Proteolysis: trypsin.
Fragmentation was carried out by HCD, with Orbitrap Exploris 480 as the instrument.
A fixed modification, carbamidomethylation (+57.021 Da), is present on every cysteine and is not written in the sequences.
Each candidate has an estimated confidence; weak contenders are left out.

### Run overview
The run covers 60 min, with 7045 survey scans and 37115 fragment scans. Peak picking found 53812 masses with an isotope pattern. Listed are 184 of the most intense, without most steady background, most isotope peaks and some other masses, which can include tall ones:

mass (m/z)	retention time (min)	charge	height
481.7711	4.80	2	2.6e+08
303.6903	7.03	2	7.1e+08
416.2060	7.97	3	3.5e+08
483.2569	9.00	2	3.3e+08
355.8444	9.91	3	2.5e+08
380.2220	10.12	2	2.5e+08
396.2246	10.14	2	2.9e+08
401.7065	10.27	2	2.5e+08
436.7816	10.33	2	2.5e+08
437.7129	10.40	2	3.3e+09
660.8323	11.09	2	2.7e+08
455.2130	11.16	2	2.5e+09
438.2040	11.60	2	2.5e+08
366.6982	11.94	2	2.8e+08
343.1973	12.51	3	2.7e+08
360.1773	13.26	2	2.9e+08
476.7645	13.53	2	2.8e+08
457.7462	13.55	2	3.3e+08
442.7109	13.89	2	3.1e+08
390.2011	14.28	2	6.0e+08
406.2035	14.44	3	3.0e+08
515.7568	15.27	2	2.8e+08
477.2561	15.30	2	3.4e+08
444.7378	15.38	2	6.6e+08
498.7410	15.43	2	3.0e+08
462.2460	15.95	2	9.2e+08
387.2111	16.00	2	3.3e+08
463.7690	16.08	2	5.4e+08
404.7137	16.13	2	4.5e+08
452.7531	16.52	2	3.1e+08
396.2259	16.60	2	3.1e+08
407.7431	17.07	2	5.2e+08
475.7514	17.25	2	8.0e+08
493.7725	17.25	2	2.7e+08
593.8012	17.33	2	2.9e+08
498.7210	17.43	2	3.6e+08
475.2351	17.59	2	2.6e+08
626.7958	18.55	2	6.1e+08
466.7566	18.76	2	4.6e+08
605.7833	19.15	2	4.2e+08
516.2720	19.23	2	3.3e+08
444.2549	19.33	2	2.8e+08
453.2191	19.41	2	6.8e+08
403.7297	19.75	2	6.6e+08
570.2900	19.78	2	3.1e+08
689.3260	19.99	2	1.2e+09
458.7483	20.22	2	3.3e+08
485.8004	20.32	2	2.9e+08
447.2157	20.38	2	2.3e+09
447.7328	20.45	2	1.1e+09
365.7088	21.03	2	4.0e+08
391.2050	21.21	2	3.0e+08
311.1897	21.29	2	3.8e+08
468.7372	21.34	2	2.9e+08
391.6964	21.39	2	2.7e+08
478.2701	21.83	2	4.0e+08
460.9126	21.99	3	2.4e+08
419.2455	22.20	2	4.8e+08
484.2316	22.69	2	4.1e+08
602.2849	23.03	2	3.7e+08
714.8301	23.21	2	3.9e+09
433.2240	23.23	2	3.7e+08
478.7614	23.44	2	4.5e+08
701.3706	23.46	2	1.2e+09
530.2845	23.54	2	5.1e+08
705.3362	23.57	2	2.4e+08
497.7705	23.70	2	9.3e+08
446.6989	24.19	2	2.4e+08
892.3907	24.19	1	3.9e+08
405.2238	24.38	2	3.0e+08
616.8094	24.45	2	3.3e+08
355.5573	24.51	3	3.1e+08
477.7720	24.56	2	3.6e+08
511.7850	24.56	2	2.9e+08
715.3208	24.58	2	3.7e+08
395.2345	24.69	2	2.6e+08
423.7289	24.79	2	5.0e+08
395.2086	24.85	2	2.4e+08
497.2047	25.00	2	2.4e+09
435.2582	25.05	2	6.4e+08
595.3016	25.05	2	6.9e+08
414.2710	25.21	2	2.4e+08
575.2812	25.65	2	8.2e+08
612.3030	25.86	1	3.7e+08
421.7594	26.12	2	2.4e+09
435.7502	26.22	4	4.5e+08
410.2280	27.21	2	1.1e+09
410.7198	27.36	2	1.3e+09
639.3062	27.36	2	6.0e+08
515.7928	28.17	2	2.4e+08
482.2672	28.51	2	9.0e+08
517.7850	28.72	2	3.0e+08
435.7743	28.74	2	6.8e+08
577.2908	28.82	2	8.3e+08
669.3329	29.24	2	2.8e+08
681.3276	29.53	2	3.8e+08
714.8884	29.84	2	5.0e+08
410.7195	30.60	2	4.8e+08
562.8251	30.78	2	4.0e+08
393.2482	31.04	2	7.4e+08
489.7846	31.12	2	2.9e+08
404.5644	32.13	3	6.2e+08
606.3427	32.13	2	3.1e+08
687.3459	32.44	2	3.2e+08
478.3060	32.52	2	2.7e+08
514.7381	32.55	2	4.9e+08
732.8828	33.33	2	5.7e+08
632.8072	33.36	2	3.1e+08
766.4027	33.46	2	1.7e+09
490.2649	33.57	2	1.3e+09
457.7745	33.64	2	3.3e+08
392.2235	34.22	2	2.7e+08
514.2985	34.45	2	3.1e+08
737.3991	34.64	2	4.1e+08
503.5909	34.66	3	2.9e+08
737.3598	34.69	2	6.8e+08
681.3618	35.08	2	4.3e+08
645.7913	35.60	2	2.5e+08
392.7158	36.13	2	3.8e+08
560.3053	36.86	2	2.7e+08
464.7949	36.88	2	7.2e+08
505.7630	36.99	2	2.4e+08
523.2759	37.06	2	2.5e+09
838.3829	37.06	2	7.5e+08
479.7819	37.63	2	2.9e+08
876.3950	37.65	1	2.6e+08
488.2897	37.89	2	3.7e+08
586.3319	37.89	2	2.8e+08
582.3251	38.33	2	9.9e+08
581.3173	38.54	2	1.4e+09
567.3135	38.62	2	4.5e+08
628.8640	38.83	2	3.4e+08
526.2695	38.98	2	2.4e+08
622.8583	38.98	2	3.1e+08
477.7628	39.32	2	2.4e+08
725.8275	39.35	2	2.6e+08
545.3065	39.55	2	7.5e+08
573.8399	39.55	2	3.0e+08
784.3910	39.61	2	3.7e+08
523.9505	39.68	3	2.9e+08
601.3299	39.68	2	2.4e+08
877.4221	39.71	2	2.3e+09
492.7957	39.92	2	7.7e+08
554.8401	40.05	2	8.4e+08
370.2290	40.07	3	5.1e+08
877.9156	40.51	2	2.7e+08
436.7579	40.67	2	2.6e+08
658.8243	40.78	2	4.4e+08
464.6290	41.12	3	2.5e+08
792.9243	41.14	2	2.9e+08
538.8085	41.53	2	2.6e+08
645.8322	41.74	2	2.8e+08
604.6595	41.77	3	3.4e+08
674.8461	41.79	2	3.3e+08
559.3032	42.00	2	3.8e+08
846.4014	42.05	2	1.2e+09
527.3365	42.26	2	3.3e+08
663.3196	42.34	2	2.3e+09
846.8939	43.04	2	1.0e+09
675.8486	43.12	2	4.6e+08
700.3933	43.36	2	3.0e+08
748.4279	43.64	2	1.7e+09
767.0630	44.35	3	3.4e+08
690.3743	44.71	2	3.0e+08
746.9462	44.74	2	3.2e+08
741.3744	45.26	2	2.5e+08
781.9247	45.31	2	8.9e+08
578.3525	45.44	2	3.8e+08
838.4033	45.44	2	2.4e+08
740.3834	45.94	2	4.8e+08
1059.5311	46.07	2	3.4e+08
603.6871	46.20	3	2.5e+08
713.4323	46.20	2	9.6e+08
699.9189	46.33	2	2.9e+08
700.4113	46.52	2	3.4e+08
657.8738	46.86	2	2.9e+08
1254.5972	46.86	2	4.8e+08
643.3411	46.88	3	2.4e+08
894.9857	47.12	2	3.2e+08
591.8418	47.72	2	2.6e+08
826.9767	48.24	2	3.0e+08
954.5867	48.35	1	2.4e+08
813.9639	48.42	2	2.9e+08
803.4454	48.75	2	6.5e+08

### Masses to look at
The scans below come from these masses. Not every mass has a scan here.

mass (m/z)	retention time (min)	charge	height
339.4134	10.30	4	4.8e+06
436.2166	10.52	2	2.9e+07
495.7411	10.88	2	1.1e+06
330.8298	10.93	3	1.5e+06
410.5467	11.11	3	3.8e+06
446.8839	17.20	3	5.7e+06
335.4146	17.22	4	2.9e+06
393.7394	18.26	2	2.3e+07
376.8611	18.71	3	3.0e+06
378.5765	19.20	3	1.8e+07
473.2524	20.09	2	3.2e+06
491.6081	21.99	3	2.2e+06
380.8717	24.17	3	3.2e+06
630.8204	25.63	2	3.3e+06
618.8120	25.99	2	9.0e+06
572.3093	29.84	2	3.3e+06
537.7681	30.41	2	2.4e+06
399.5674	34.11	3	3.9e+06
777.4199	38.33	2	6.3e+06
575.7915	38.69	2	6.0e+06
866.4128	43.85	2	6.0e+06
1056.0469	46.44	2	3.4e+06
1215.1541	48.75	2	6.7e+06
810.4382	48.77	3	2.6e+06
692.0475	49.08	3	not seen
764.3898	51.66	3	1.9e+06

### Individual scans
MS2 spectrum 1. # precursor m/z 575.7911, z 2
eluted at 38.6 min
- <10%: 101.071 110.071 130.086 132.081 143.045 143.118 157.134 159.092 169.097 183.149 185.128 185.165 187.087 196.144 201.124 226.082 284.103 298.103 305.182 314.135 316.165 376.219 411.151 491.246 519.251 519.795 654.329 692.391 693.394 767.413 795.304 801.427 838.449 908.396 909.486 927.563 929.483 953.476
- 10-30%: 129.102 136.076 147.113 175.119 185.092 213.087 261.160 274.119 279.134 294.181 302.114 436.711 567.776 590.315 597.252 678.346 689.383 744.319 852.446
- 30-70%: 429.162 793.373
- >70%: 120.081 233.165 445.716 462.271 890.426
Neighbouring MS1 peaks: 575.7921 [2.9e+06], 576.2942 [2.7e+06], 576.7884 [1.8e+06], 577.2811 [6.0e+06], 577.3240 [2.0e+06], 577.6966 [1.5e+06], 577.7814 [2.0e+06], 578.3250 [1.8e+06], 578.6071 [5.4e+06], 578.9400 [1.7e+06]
Peptide call: LFPDTDPAFK [0.95]
Annotated peaks: {"147.113": "y1", "294.181": "y2", "462.271": "y4", "678.346": "y6", "793.373": "y7", "890.426": "y8", "445.716": "y8++", "519.251": "y9++", "261.160": "b2", "129.102": "y1-H2O", "130.086": "y1-NH3", "436.711": "y8-H2O++", "233.165": "a2", "169.097": "internal-PA", "185.092": "internal-PD-CO", "213.087": "internal-PD", "314.135": "internal-PDT", "316.165": "internal-PAF", "429.162": "internal-PDTD", "597.252": "internal-PDTDPA", "120.081": "imm F"}

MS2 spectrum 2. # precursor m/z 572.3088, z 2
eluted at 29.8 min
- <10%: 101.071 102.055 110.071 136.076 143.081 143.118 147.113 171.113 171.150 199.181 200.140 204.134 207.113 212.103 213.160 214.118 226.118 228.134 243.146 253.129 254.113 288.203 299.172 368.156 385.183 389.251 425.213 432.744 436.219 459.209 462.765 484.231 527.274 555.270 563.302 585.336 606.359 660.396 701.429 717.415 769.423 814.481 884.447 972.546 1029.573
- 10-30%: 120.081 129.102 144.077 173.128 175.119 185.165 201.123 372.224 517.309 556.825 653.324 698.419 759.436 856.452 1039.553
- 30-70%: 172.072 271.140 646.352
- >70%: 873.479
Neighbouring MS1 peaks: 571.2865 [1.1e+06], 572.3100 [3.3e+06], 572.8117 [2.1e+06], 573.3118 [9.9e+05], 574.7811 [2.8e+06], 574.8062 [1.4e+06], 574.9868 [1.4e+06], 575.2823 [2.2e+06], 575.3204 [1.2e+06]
Peptide call: NGVNLEQTIR [0.99]
Annotated peaks: {"175.119": "y1", "288.203": "y2", "389.251": "y3", "517.309": "y4", "646.352": "y5", "759.436": "y6", "873.479": "y7", "972.546": "y8", "1029.573": "y9", "172.072": "b2", "271.140": "b3", "385.183": "b4", "372.224": "y3-NH3", "856.452": "y7-NH3", "253.129": "b3-H2O", "254.113": "b3-NH3", "368.156": "b4-NH3", "144.077": "a2", "243.146": "a3", "563.302": "parent-H2O++", "200.140": "internal-NL-CO", "214.118": "internal-VN", "228.134": "internal-NL", "101.071": "imm Q", "102.055": "imm E"}

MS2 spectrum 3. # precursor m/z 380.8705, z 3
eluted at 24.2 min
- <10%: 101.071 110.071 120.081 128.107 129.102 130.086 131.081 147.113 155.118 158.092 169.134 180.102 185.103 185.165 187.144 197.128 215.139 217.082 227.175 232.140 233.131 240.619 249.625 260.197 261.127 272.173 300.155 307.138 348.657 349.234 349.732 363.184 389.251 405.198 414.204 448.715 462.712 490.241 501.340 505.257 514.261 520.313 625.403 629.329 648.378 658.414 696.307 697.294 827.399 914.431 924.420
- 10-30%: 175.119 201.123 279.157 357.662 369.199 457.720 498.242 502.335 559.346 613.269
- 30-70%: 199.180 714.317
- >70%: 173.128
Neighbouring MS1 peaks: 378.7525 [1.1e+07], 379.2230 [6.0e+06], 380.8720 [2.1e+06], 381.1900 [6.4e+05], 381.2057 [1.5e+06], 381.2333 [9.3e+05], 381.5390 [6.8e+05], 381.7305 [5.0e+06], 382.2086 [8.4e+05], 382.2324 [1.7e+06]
Peptide call: LLSLTDEHGR [0.99]
Annotated peaks: {"175.119": "y1", "232.140": "y2", "369.199": "y3", "185.103": "y3++", "498.242": "y4", "249.625": "y4++", "613.269": "y5", "307.138": "y5++", "714.317": "y6", "357.662": "y6++", "827.399": "y7", "414.204": "y7++", "914.431": "y8", "457.720": "y8++", "514.261": "y9++", "227.175": "b2", "158.092": "y1-NH3", "240.619": "y4-H2O++", "696.307": "y6-H2O", "697.294": "y6-NH3", "348.657": "y6-H2O++", "405.198": "y7-H2O++", "448.715": "y8-H2O++", "505.257": "y9-H2O++", "199.180": "a2", "173.128": "internal-LS-CO", "187.144": "internal-LT-CO", "197.128": "internal-LT-H2O", "201.123": "internal-LS", "215.139": "internal-LT", "217.082": "internal-TD", "110.071": "imm H"}

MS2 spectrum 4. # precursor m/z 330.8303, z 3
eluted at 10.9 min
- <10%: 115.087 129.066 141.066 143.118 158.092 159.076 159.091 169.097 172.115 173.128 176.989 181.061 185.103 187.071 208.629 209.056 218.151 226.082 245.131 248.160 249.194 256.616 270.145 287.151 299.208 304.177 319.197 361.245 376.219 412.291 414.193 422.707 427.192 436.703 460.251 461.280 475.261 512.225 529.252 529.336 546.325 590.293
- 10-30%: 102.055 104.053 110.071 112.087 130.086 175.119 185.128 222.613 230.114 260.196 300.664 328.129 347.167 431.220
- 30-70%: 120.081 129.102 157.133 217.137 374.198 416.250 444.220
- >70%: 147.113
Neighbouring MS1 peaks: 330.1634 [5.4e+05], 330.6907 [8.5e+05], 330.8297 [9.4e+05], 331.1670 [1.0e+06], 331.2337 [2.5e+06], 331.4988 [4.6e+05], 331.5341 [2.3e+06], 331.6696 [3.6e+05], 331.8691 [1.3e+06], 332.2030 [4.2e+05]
Peptide call: ENFRPGDR [0.99]
Annotated peaks: {"175.119": "y1", "347.167": "y3", "444.220": "y4", "222.613": "y4++", "300.664": "y5++", "374.198": "y6++", "431.220": "y7++", "158.092": "y1-NH3", "427.192": "y4-NH3", "422.707": "y7-NH3++", "226.082": "b2-H2O", "529.252": "b4-H2O", "102.055": "a1", "112.087": "imm R-NH3", "120.081": "imm F"}

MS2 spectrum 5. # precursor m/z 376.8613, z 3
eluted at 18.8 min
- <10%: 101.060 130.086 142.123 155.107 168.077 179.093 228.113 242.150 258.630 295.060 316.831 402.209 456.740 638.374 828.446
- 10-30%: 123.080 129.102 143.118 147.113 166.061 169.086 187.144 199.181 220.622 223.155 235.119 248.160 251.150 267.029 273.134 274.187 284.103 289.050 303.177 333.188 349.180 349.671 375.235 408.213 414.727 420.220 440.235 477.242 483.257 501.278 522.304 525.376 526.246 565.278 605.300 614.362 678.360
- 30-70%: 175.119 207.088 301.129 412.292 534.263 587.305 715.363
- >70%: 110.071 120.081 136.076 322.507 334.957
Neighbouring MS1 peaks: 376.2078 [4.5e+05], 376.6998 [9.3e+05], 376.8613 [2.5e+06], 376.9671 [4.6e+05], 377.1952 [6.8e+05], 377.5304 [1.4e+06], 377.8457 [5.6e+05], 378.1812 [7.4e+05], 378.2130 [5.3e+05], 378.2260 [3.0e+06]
Peptide call: YHIQFHQR [0.50] or YHLQFHQR [0.50]
Annotated peaks for the leading candidate: {"175.119": "y1", "303.177": "y2", "440.235": "y3", "220.622": "y3++", "587.305": "y4", "715.363": "y5", "828.446": "y6", "414.727": "y6++", "483.257": "y7++", "322.507": "y7+++", "301.129": "b2", "349.671": "y5-NH3++", "273.134": "a2", "110.071": "imm H", "120.081": "imm F", "136.076": "imm Y"}

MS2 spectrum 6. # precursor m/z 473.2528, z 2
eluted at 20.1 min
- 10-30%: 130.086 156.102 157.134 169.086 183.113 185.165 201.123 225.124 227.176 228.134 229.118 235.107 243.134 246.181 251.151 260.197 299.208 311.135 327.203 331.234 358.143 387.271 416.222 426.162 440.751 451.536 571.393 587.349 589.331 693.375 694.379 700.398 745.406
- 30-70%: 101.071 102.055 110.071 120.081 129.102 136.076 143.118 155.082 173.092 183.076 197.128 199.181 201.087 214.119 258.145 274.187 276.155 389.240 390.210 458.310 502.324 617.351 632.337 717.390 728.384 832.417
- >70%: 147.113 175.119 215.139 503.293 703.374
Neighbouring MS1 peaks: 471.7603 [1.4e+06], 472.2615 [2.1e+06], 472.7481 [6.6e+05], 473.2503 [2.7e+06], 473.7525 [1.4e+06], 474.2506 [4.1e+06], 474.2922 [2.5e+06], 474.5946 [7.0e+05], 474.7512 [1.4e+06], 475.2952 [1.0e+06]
Peptide call: ELAEITNR [0.98]
Annotated peaks: {"175.119": "y1", "390.210": "y3", "503.293": "y4", "632.337": "y5", "703.374": "y6", "243.134": "b2", "225.124": "b2-H2O", "102.055": "a1", "215.139": "a2"}

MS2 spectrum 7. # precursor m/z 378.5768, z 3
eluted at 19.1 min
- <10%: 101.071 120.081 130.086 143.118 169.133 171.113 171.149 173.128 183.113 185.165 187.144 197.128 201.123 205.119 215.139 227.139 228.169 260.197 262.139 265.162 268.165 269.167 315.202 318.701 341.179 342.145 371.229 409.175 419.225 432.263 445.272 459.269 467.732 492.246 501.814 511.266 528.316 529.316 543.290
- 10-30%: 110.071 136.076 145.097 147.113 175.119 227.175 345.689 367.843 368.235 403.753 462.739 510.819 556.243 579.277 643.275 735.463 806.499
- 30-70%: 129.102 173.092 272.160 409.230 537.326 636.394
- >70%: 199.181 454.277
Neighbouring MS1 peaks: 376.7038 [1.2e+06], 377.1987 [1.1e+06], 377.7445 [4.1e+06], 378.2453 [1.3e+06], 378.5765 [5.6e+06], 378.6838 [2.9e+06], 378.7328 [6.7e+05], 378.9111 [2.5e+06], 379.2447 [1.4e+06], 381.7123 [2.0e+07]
Peptide call: LITAVVKPHR [0.99]
Annotated peaks: {"175.119": "y1", "409.230": "y3", "205.119": "y3++", "537.326": "y4", "269.167": "y4++", "636.394": "y5", "318.701": "y5++", "735.463": "y6", "368.235": "y6++", "806.499": "y7", "403.753": "y7++", "454.277": "y8++", "510.819": "y9++", "227.175": "b2", "445.272": "y8-H2O++", "501.814": "y9-H2O++", "199.181": "a2", "143.118": "internal-AV-CO", "145.097": "internal-TA-CO", "171.113": "internal-AV", "173.092": "internal-TA", "187.144": "internal-IT-CO", "197.128": "internal-IT-H2O", "215.139": "internal-IT", "228.169": "internal-VK", "272.160": "internal-TAV", "371.229": "internal-TAVV", "110.071": "imm H"}

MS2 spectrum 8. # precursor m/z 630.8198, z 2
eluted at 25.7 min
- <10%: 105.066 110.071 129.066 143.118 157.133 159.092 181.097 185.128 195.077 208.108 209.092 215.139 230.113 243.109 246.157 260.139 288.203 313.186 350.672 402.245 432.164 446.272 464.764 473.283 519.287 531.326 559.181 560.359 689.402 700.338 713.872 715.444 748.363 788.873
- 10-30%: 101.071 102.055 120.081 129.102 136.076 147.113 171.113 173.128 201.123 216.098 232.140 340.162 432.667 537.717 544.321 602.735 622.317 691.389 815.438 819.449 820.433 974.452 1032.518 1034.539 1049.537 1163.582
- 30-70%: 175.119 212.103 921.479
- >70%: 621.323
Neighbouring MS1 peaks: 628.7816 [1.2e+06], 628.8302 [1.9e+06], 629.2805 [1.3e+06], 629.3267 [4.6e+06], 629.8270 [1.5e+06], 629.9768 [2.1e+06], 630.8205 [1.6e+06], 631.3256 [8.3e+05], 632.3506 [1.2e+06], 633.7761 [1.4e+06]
Peptide call: PNQTEFAQAVR [0.99]
Annotated peaks: {"175.119": "y1", "473.283": "y4", "544.321": "y5", "691.389": "y6", "820.433": "y7", "921.479": "y8", "1049.537": "y9", "1163.582": "y10", "212.103": "b2", "340.162": "b3", "1032.518": "y9-NH3", "195.077": "b2-NH3", "101.071": "imm Q", "102.055": "imm E", "120.081": "imm F"}

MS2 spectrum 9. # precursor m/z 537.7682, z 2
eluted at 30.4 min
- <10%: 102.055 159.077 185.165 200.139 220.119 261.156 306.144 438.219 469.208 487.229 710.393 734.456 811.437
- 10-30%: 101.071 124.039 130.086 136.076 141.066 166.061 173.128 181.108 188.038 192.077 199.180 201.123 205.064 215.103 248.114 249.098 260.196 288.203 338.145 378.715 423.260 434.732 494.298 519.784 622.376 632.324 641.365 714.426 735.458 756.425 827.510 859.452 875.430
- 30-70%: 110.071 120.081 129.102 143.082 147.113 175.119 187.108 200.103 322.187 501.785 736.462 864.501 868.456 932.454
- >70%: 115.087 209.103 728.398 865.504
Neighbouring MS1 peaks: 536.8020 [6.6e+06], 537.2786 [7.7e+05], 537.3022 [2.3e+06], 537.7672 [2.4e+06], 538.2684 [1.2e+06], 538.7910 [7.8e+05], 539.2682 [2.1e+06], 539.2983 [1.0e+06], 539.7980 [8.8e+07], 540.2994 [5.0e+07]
Peptide call: SAGMSFAYIK [0.99]
Annotated peaks: {"147.113": "y1", "260.196": "y2", "423.260": "y3", "494.298": "y4", "641.365": "y5", "728.398": "y6", "159.077": "b2", "129.102": "y1-H2O", "130.086": "y1-NH3", "710.393": "y6-H2O", "141.066": "b2-H2O", "306.144": "internal-SFA", "469.208": "internal-SFAY", "120.081": "imm F", "136.076": "imm Y"}

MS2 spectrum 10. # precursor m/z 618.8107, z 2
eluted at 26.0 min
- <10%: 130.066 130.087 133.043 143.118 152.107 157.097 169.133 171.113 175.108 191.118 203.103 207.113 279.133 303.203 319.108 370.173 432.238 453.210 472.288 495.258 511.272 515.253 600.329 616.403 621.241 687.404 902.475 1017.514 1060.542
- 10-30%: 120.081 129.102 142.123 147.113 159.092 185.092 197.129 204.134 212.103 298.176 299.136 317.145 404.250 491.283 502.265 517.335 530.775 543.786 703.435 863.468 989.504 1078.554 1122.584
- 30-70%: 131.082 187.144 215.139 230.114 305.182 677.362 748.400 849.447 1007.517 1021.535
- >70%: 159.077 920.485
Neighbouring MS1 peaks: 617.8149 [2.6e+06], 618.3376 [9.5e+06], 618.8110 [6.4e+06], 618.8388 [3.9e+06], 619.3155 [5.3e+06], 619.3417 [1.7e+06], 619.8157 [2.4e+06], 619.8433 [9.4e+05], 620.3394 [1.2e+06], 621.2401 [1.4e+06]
Peptide call: SAASATAWSTGVK [0.90]
Annotated peaks: {"147.113": "y1", "303.203": "y3", "404.250": "y4", "491.283": "y5", "677.362": "y6", "748.400": "y7", "849.447": "y8", "920.485": "y9", "1007.517": "y10", "1078.554": "y11", "159.077": "b2", "230.114": "b3", "317.145": "b4", "129.102": "y1-H2O", "130.087": "y1-NH3", "902.475": "y9-H2O", "989.504": "y10-H2O", "495.258": "y10-H2O++", "1060.542": "y11-H2O", "530.775": "y11-H2O++", "212.103": "b3-H2O", "299.136": "b4-H2O", "370.173": "b5-H2O", "131.082": "a2", "157.097": "internal-GV", "159.092": "imm W"}

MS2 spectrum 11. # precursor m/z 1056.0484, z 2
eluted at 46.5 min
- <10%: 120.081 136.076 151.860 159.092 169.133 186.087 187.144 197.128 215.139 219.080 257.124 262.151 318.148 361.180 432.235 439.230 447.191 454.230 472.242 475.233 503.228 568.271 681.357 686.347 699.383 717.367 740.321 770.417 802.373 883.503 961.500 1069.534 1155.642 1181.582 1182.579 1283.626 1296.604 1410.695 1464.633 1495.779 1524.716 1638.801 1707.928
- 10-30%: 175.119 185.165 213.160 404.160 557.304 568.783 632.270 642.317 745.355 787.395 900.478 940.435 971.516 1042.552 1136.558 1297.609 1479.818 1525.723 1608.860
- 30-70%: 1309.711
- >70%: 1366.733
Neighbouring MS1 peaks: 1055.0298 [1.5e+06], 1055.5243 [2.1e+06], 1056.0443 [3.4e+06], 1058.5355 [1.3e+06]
Peptide call: GQAM(ox)VEIGPGLAALTEPVGER [0.99]
Annotated peaks: {"175.119": "y1", "361.180": "y3", "557.304": "y5", "686.347": "y6", "787.395": "y7", "900.478": "y8", "971.516": "y9", "1042.552": "y10", "1155.642": "y11", "1309.711": "y13", "1366.733": "y14", "1479.818": "y15", "1608.860": "y16", "1707.928": "y17", "186.087": "b2", "257.124": "b3", "404.160": "b4", "503.228": "b5", "632.270": "b6", "745.355": "b7", "802.373": "b8", "1069.534": "b11", "439.230": "b5-CH4SO", "568.271": "b6-CH4SO", "681.357": "b7-CH4SO", "475.233": "a5", "169.133": "internal-PV-CO", "187.144": "internal-LT-CO", "197.128": "internal-PV", "215.139": "internal-LT", "219.080": "internal-AM(ox)", "318.148": "internal-AM(ox)V", "447.191": "internal-AM(ox)VE"}

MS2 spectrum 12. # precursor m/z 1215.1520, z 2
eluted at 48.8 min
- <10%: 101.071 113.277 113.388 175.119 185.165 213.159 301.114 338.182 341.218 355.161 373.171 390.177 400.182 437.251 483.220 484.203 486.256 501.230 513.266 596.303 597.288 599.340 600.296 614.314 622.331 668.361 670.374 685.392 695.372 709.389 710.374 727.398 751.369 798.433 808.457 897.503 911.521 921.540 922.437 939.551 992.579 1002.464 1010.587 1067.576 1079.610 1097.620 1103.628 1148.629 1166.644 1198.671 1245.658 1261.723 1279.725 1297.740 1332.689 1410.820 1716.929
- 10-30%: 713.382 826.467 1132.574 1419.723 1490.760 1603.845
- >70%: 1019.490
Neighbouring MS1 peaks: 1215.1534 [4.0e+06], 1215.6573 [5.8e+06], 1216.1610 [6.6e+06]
Peptide call: IVQGDTVILASSLIPGNENAVYR [0.99]
Annotated peaks: {"175.119": "y1", "338.182": "y2", "437.251": "y3", "622.331": "y5", "751.369": "y6", "922.437": "y8", "1019.490": "y9", "1132.574": "y10", "1245.658": "y11", "1332.689": "y12", "1419.723": "y13", "1490.760": "y14", "1603.845": "y15", "1716.929": "y16", "213.159": "b2", "341.218": "b3", "513.266": "b5", "614.314": "b6", "713.382": "b7", "826.467": "b8", "939.551": "b9", "1010.587": "b10", "1097.620": "b11", "1297.740": "b13", "1410.820": "b14", "1002.464": "y9-NH3", "596.303": "b6-H2O", "597.288": "b6-NH3", "695.372": "b7-H2O", "808.457": "b8-H2O", "921.540": "b9-H2O", "992.579": "b10-H2O", "1079.610": "b11-H2O", "1166.644": "b12-H2O", "1279.725": "b13-H2O", "185.165": "a2", "685.392": "a7", "301.114": "internal-QGD", "373.171": "internal-GDTV", "400.182": "internal-VQGD", "101.071": "imm Q"}

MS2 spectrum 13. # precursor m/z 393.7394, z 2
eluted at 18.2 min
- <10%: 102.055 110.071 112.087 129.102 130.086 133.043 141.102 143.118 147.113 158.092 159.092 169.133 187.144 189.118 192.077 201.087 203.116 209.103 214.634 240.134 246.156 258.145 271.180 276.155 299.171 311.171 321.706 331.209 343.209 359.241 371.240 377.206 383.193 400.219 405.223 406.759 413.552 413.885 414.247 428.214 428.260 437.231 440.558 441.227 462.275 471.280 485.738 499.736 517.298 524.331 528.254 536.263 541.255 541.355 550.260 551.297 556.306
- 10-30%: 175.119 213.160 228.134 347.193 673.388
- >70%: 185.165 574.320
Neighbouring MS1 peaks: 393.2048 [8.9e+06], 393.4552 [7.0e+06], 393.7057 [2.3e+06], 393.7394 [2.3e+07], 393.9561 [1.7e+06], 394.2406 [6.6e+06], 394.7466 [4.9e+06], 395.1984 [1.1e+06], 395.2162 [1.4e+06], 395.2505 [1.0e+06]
Peptide call: LVGGLAEK [0.99]
Annotated peaks: {"147.113": "y1", "276.155": "y2", "347.193": "y3", "517.298": "y5", "574.320": "y6", "673.388": "y7", "213.160": "b2", "129.102": "y1-H2O", "130.086": "y1-NH3", "258.145": "y2-H2O", "556.306": "y6-H2O", "185.165": "a2", "201.087": "internal-AE", "228.134": "internal-GGL", "299.171": "internal-GGLA", "102.055": "imm E"}

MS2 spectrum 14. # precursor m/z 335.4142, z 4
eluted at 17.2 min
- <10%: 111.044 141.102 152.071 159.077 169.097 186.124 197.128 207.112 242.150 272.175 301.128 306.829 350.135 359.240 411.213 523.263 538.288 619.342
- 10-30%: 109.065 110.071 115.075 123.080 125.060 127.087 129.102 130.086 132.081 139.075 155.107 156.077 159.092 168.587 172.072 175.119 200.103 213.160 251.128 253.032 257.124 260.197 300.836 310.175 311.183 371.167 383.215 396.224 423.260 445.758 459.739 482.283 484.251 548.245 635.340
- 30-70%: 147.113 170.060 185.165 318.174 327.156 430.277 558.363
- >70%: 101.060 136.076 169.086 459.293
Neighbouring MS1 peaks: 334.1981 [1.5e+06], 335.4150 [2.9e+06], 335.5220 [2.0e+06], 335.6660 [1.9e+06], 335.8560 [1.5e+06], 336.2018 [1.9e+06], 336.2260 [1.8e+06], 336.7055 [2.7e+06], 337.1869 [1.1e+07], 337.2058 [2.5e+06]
Peptide call: YADAPAMHVAHR [0.99]
Annotated peaks: {"175.119": "y1", "383.215": "y3", "482.283": "y4", "619.342": "y5", "310.175": "y5++", "411.213": "y7++", "459.739": "y8++", "306.829": "y8+++", "350.135": "b3", "207.112": "a2", "110.071": "imm H", "136.076": "imm Y"}

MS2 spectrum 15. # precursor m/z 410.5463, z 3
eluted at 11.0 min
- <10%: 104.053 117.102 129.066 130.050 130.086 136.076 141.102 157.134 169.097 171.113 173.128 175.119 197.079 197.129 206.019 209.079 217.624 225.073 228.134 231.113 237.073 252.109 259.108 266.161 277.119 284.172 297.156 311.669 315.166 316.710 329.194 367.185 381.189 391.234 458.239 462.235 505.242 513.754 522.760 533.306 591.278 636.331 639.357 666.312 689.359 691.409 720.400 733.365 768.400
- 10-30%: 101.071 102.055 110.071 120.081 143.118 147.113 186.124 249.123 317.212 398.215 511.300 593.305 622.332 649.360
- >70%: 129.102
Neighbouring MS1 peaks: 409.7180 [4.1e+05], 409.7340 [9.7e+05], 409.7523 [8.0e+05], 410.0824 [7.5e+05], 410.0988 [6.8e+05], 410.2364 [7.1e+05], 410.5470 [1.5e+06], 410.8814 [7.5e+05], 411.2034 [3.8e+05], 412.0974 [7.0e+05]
Peptide call: GKEFEQINHK [0.99]
Annotated peaks: {"147.113": "y1", "284.172": "y2", "398.215": "y3", "511.300": "y4", "639.357": "y5", "768.400": "y6", "458.239": "y7++", "522.760": "y8++", "186.124": "b2", "315.166": "b3", "462.235": "b4", "591.278": "b5", "129.102": "y1-H2O", "130.086": "y1-NH3", "266.161": "y2-H2O", "381.189": "y3-NH3", "622.332": "y5-NH3", "311.669": "y5-NH3++", "513.754": "y8-H2O++", "169.097": "b2-NH3", "297.156": "b3-H2O", "101.071": "imm Q", "102.055": "imm E", "110.071": "imm H", "120.081": "imm F"}

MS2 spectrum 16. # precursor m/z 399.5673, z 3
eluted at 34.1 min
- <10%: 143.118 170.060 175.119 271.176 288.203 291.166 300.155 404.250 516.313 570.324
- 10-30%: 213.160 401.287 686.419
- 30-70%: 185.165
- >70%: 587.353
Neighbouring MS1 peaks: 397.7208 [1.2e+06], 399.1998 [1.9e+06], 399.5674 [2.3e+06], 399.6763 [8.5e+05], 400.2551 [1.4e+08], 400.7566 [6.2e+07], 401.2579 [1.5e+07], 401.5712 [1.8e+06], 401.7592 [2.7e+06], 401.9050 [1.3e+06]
Peptide call: EKPDIPLIGSK [0.60] or other [0.40]
Annotated peaks: {"291.166": "y3", "404.250": "y4"}

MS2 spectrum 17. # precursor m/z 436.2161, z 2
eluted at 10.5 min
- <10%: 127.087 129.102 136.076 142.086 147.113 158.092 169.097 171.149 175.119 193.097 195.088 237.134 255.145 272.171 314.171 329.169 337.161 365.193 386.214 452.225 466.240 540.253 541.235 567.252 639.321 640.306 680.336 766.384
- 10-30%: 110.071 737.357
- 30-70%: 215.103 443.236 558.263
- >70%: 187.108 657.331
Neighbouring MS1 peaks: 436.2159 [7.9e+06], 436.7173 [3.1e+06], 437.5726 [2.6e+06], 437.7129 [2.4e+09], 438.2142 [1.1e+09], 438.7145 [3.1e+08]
Peptide call: DVVDGNPR [0.99]
Annotated peaks: {"175.119": "y1", "272.171": "y2", "386.214": "y3", "443.236": "y4", "558.263": "y5", "657.331": "y6", "329.169": "y6++", "215.103": "b2", "314.171": "b3", "158.092": "y1-NH3", "255.145": "y2-NH3", "540.253": "y5-H2O", "541.235": "y5-NH3", "639.321": "y6-H2O", "640.306": "y6-NH3", "187.108": "a2"}

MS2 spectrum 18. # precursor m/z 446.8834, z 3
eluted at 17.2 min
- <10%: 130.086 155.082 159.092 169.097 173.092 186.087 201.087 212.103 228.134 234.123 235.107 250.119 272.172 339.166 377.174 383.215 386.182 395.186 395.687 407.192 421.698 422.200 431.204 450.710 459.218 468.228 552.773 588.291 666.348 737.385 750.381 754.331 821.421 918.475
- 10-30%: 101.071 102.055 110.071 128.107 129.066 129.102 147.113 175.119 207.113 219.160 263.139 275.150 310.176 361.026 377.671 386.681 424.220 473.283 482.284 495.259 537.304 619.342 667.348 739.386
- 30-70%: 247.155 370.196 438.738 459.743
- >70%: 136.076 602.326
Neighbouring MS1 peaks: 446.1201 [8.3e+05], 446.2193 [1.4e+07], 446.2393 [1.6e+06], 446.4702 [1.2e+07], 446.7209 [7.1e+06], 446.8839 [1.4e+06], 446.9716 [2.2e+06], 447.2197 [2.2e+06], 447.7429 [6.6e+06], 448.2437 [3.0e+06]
Same neutral mass as scan 14, at another charge and at about the same time. The peaks in common include scan 14's y1, y3, y4, y5, y5++ and y8++.
Peptide call: YADAPAMHVAHR [0.99]
Annotated peaks: {"175.119": "y1", "383.215": "y3", "482.284": "y4", "619.342": "y5", "310.176": "y5++", "750.381": "y6", "821.421": "y7", "918.475": "y8", "459.743": "y8++", "495.259": "y9++", "552.773": "y10++", "588.291": "y11++", "235.107": "b2", "207.113": "a2", "169.097": "internal-AP", "110.071": "imm H", "136.076": "imm Y"}
Probable second peptide in the scan: QHHEVGTAGQAEINYK (4+), giving y1 147.113, y3 424.220, y4 537.304, y5 666.348, y6 737.385

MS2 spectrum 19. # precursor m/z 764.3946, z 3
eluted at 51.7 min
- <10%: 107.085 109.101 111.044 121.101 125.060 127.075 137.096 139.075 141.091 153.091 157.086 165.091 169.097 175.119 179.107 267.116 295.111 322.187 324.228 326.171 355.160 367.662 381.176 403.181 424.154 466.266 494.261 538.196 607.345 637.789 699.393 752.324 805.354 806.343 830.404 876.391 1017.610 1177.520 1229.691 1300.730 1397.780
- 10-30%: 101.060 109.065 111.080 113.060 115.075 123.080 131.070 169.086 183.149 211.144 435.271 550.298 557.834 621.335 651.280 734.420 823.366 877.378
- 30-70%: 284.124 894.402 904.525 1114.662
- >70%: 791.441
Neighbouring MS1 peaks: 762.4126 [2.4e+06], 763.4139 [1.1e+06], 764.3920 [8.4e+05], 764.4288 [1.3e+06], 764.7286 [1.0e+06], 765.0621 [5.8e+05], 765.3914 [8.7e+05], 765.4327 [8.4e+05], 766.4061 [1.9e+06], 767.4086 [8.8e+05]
Peptide call: M(ox)FENITAAPADPILGLADLFR [0.99]
Annotated peaks: {"175.119": "y1", "322.187": "y2", "435.271": "y3", "550.298": "y4", "621.335": "y5", "734.420": "y6", "791.441": "y7", "904.525": "y8", "1017.610": "y9", "1114.662": "y10", "557.834": "y10++", "1229.691": "y11", "1300.730": "y12", "1397.780": "y13", "699.393": "y13++", "295.111": "b2", "424.154": "b3", "538.196": "b4", "651.280": "b5", "752.324": "b6", "823.366": "b7", "894.402": "b8", "1177.520": "b11", "805.354": "b7-H2O", "806.343": "b7-NH3", "830.404": "b8-CH4SO", "876.391": "b8-H2O", "877.378": "b8-NH3", "267.116": "a2", "169.097": "internal-AP", "183.149": "internal-PI-CO", "211.144": "internal-PI", "284.124": "internal-PAD", "324.228": "internal-PIL", "326.171": "internal-DPI", "355.160": "internal-APAD", "381.176": "internal-PADP", "494.261": "internal-PADPI", "607.345": "internal-PADPIL"}

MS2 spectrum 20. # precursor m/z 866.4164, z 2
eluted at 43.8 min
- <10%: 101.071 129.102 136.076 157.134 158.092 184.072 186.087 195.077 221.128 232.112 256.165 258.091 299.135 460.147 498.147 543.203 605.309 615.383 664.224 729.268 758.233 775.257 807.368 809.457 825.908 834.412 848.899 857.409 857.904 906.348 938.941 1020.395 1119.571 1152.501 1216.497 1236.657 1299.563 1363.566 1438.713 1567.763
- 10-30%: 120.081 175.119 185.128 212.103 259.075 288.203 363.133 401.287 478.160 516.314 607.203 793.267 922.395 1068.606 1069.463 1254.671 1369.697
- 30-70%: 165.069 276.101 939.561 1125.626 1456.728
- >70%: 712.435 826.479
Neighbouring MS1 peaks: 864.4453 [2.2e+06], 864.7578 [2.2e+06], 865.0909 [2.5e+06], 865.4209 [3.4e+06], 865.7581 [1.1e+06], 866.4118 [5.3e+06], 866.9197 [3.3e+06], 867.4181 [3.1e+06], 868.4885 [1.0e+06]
Peptide call: M(ox)QSDEGEINPVDILR [0.99]
Annotated peaks: {"175.119": "y1", "288.203": "y2", "401.287": "y3", "516.314": "y4", "615.383": "y5", "712.435": "y6", "826.479": "y7", "939.561": "y8", "1068.606": "y9", "1125.626": "y10", "1254.671": "y11", "1369.697": "y12", "1456.728": "y13", "276.101": "b2", "363.133": "b3", "478.160": "b4", "607.203": "b5", "664.224": "b6", "793.267": "b7", "906.348": "b8", "1020.395": "b9", "158.092": "y1-NH3", "809.457": "y7-NH3", "1236.657": "y11-H2O", "1438.713": "y13-H2O", "1567.763": "y14-NH3", "212.103": "b2-CH4SO", "258.091": "b2-H2O", "259.075": "b2-NH3", "299.135": "b3-CH4SO", "460.147": "b4-H2O", "543.203": "b5-CH4SO", "729.268": "b7-CH4SO", "775.257": "b7-H2O", "834.412": "parent-CH4SO++", "857.409": "parent-H2O++", "857.904": "parent-NH3++", "101.071": "imm Q"}

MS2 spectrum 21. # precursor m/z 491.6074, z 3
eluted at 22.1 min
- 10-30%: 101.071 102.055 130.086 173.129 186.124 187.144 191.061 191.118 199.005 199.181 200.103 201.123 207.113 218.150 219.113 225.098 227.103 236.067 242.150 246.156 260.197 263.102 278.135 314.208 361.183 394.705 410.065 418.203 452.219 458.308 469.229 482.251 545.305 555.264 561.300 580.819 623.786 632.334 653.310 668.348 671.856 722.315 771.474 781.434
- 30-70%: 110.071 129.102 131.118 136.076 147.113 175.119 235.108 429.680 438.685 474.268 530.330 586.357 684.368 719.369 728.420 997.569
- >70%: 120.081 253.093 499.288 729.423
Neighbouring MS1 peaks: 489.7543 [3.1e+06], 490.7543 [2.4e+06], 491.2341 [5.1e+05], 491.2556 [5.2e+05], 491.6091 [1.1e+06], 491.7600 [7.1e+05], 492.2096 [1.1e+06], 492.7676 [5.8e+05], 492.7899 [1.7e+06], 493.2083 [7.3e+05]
Peptide call: IQAYPEGKPSAIAK [0.99]
Annotated peaks: {"147.113": "y1", "218.150": "y2", "586.357": "y6", "771.474": "y8", "997.569": "y10", "499.288": "y10++", "580.819": "y11++", "242.150": "b2", "129.102": "y1-H2O", "130.086": "y1-NH3", "201.123": "y2-NH3", "314.208": "y3-NH3", "671.856": "y13-NH3++", "101.071": "imm Q", "102.055": "imm E", "136.076": "imm Y"}

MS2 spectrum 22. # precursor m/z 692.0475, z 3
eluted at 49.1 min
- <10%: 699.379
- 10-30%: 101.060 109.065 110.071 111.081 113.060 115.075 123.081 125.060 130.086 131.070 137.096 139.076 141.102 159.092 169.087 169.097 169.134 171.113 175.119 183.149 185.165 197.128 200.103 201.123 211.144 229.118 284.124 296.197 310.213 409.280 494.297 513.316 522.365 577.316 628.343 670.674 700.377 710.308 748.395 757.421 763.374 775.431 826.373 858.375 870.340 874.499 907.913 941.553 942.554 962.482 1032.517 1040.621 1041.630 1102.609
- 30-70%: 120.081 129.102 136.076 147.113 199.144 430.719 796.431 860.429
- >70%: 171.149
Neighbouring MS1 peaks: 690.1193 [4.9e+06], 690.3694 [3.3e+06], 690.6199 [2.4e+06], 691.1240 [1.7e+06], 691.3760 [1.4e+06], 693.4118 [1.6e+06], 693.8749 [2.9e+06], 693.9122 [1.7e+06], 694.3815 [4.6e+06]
Peptide call: unidentified

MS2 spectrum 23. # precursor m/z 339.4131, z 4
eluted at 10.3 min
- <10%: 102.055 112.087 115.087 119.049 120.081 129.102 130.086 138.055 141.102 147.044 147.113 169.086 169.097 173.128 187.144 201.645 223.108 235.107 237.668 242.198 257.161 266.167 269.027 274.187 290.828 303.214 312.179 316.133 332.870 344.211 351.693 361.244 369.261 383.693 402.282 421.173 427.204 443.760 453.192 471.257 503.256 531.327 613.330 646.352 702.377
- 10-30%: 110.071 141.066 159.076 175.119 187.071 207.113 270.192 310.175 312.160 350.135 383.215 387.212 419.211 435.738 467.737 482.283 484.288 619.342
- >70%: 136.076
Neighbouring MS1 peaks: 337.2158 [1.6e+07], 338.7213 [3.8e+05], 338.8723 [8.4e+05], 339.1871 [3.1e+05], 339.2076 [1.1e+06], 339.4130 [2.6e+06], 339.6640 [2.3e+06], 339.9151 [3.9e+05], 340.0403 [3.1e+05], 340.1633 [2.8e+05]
Against scan 18, this peptide measures about 15.99 Da heavier. Shared peaks include scan 18's b2, y1, y3, y4, y5 and y5++. Shifted by that mass, divided by the ion's charge: scan 18's y8++ to 467.737, y9++ to 503.256.
Peptide call: YADAPAM(ox)HVAHR [0.99]
Annotated peaks: {"175.119": "y1", "312.179": "y2", "383.215": "y3", "482.283": "y4", "619.342": "y5", "310.175": "y5++", "383.693": "y6++", "419.211": "y7++", "467.737": "y8++", "312.160": "y8+++", "503.256": "y9++", "235.107": "b2", "350.135": "b3", "421.173": "b4", "702.377": "y6-CH4SO", "351.693": "y6-CH4SO++", "387.212": "y7-CH4SO++", "435.738": "y8-CH4SO++", "471.257": "y9-CH4SO++", "207.113": "a2", "141.102": "internal-AP-CO", "159.076": "internal-AD-CO", "169.097": "internal-AP", "187.071": "internal-AD", "316.133": "internal-PAM(ox)", "453.192": "internal-PAM(ox)H", "110.071": "imm H", "112.087": "imm R-NH3", "136.076": "imm Y"}
Probable second peptide in the scan: RIVDEVRK (3+), giving y1 147.113, b2 270.192, y2 303.214, b3 369.261, y3 402.282, b4 484.288, y4 531.327, b5 613.330, y5 646.352

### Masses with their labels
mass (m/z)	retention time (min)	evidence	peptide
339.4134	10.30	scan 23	YADAPAM(ox)HVAHR
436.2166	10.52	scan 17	DVVDGNPR
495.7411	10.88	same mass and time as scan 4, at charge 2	ENFRPGDR
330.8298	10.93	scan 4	ENFRPGDR
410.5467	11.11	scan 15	GKEFEQINHK
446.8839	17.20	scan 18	YADAPAMHVAHR
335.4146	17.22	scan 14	YADAPAMHVAHR
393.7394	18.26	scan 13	LVGGLAEK
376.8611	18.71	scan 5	YHIQFHQR (I or L uncertain)
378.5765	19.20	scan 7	LITAVVKPHR
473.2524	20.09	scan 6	ELAEITNR
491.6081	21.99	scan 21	IQAYPEGKPSAIAK
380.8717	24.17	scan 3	LLSLTDEHGR
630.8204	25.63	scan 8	PNQTEFAQAVR
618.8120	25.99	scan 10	SAASATAWSTGVK
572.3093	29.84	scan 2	NGVNLEQTIR
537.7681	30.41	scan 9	SAGMSFAYIK
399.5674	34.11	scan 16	EKPDIPLIGSK (uncertain)
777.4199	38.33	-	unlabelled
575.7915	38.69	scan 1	LFPDTDPAFK
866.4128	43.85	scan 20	M(ox)QSDEGEINPVDILR
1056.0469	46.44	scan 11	GQAM(ox)VEIGPGLAALTEPVGER
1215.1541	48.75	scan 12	IVQGDTVILASSLIPGNENAVYR
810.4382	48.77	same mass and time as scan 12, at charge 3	IVQGDTVILASSLIPGNENAVYR
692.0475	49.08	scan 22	unlabelled
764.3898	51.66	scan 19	M(ox)FENITAAPADPILGLADLFR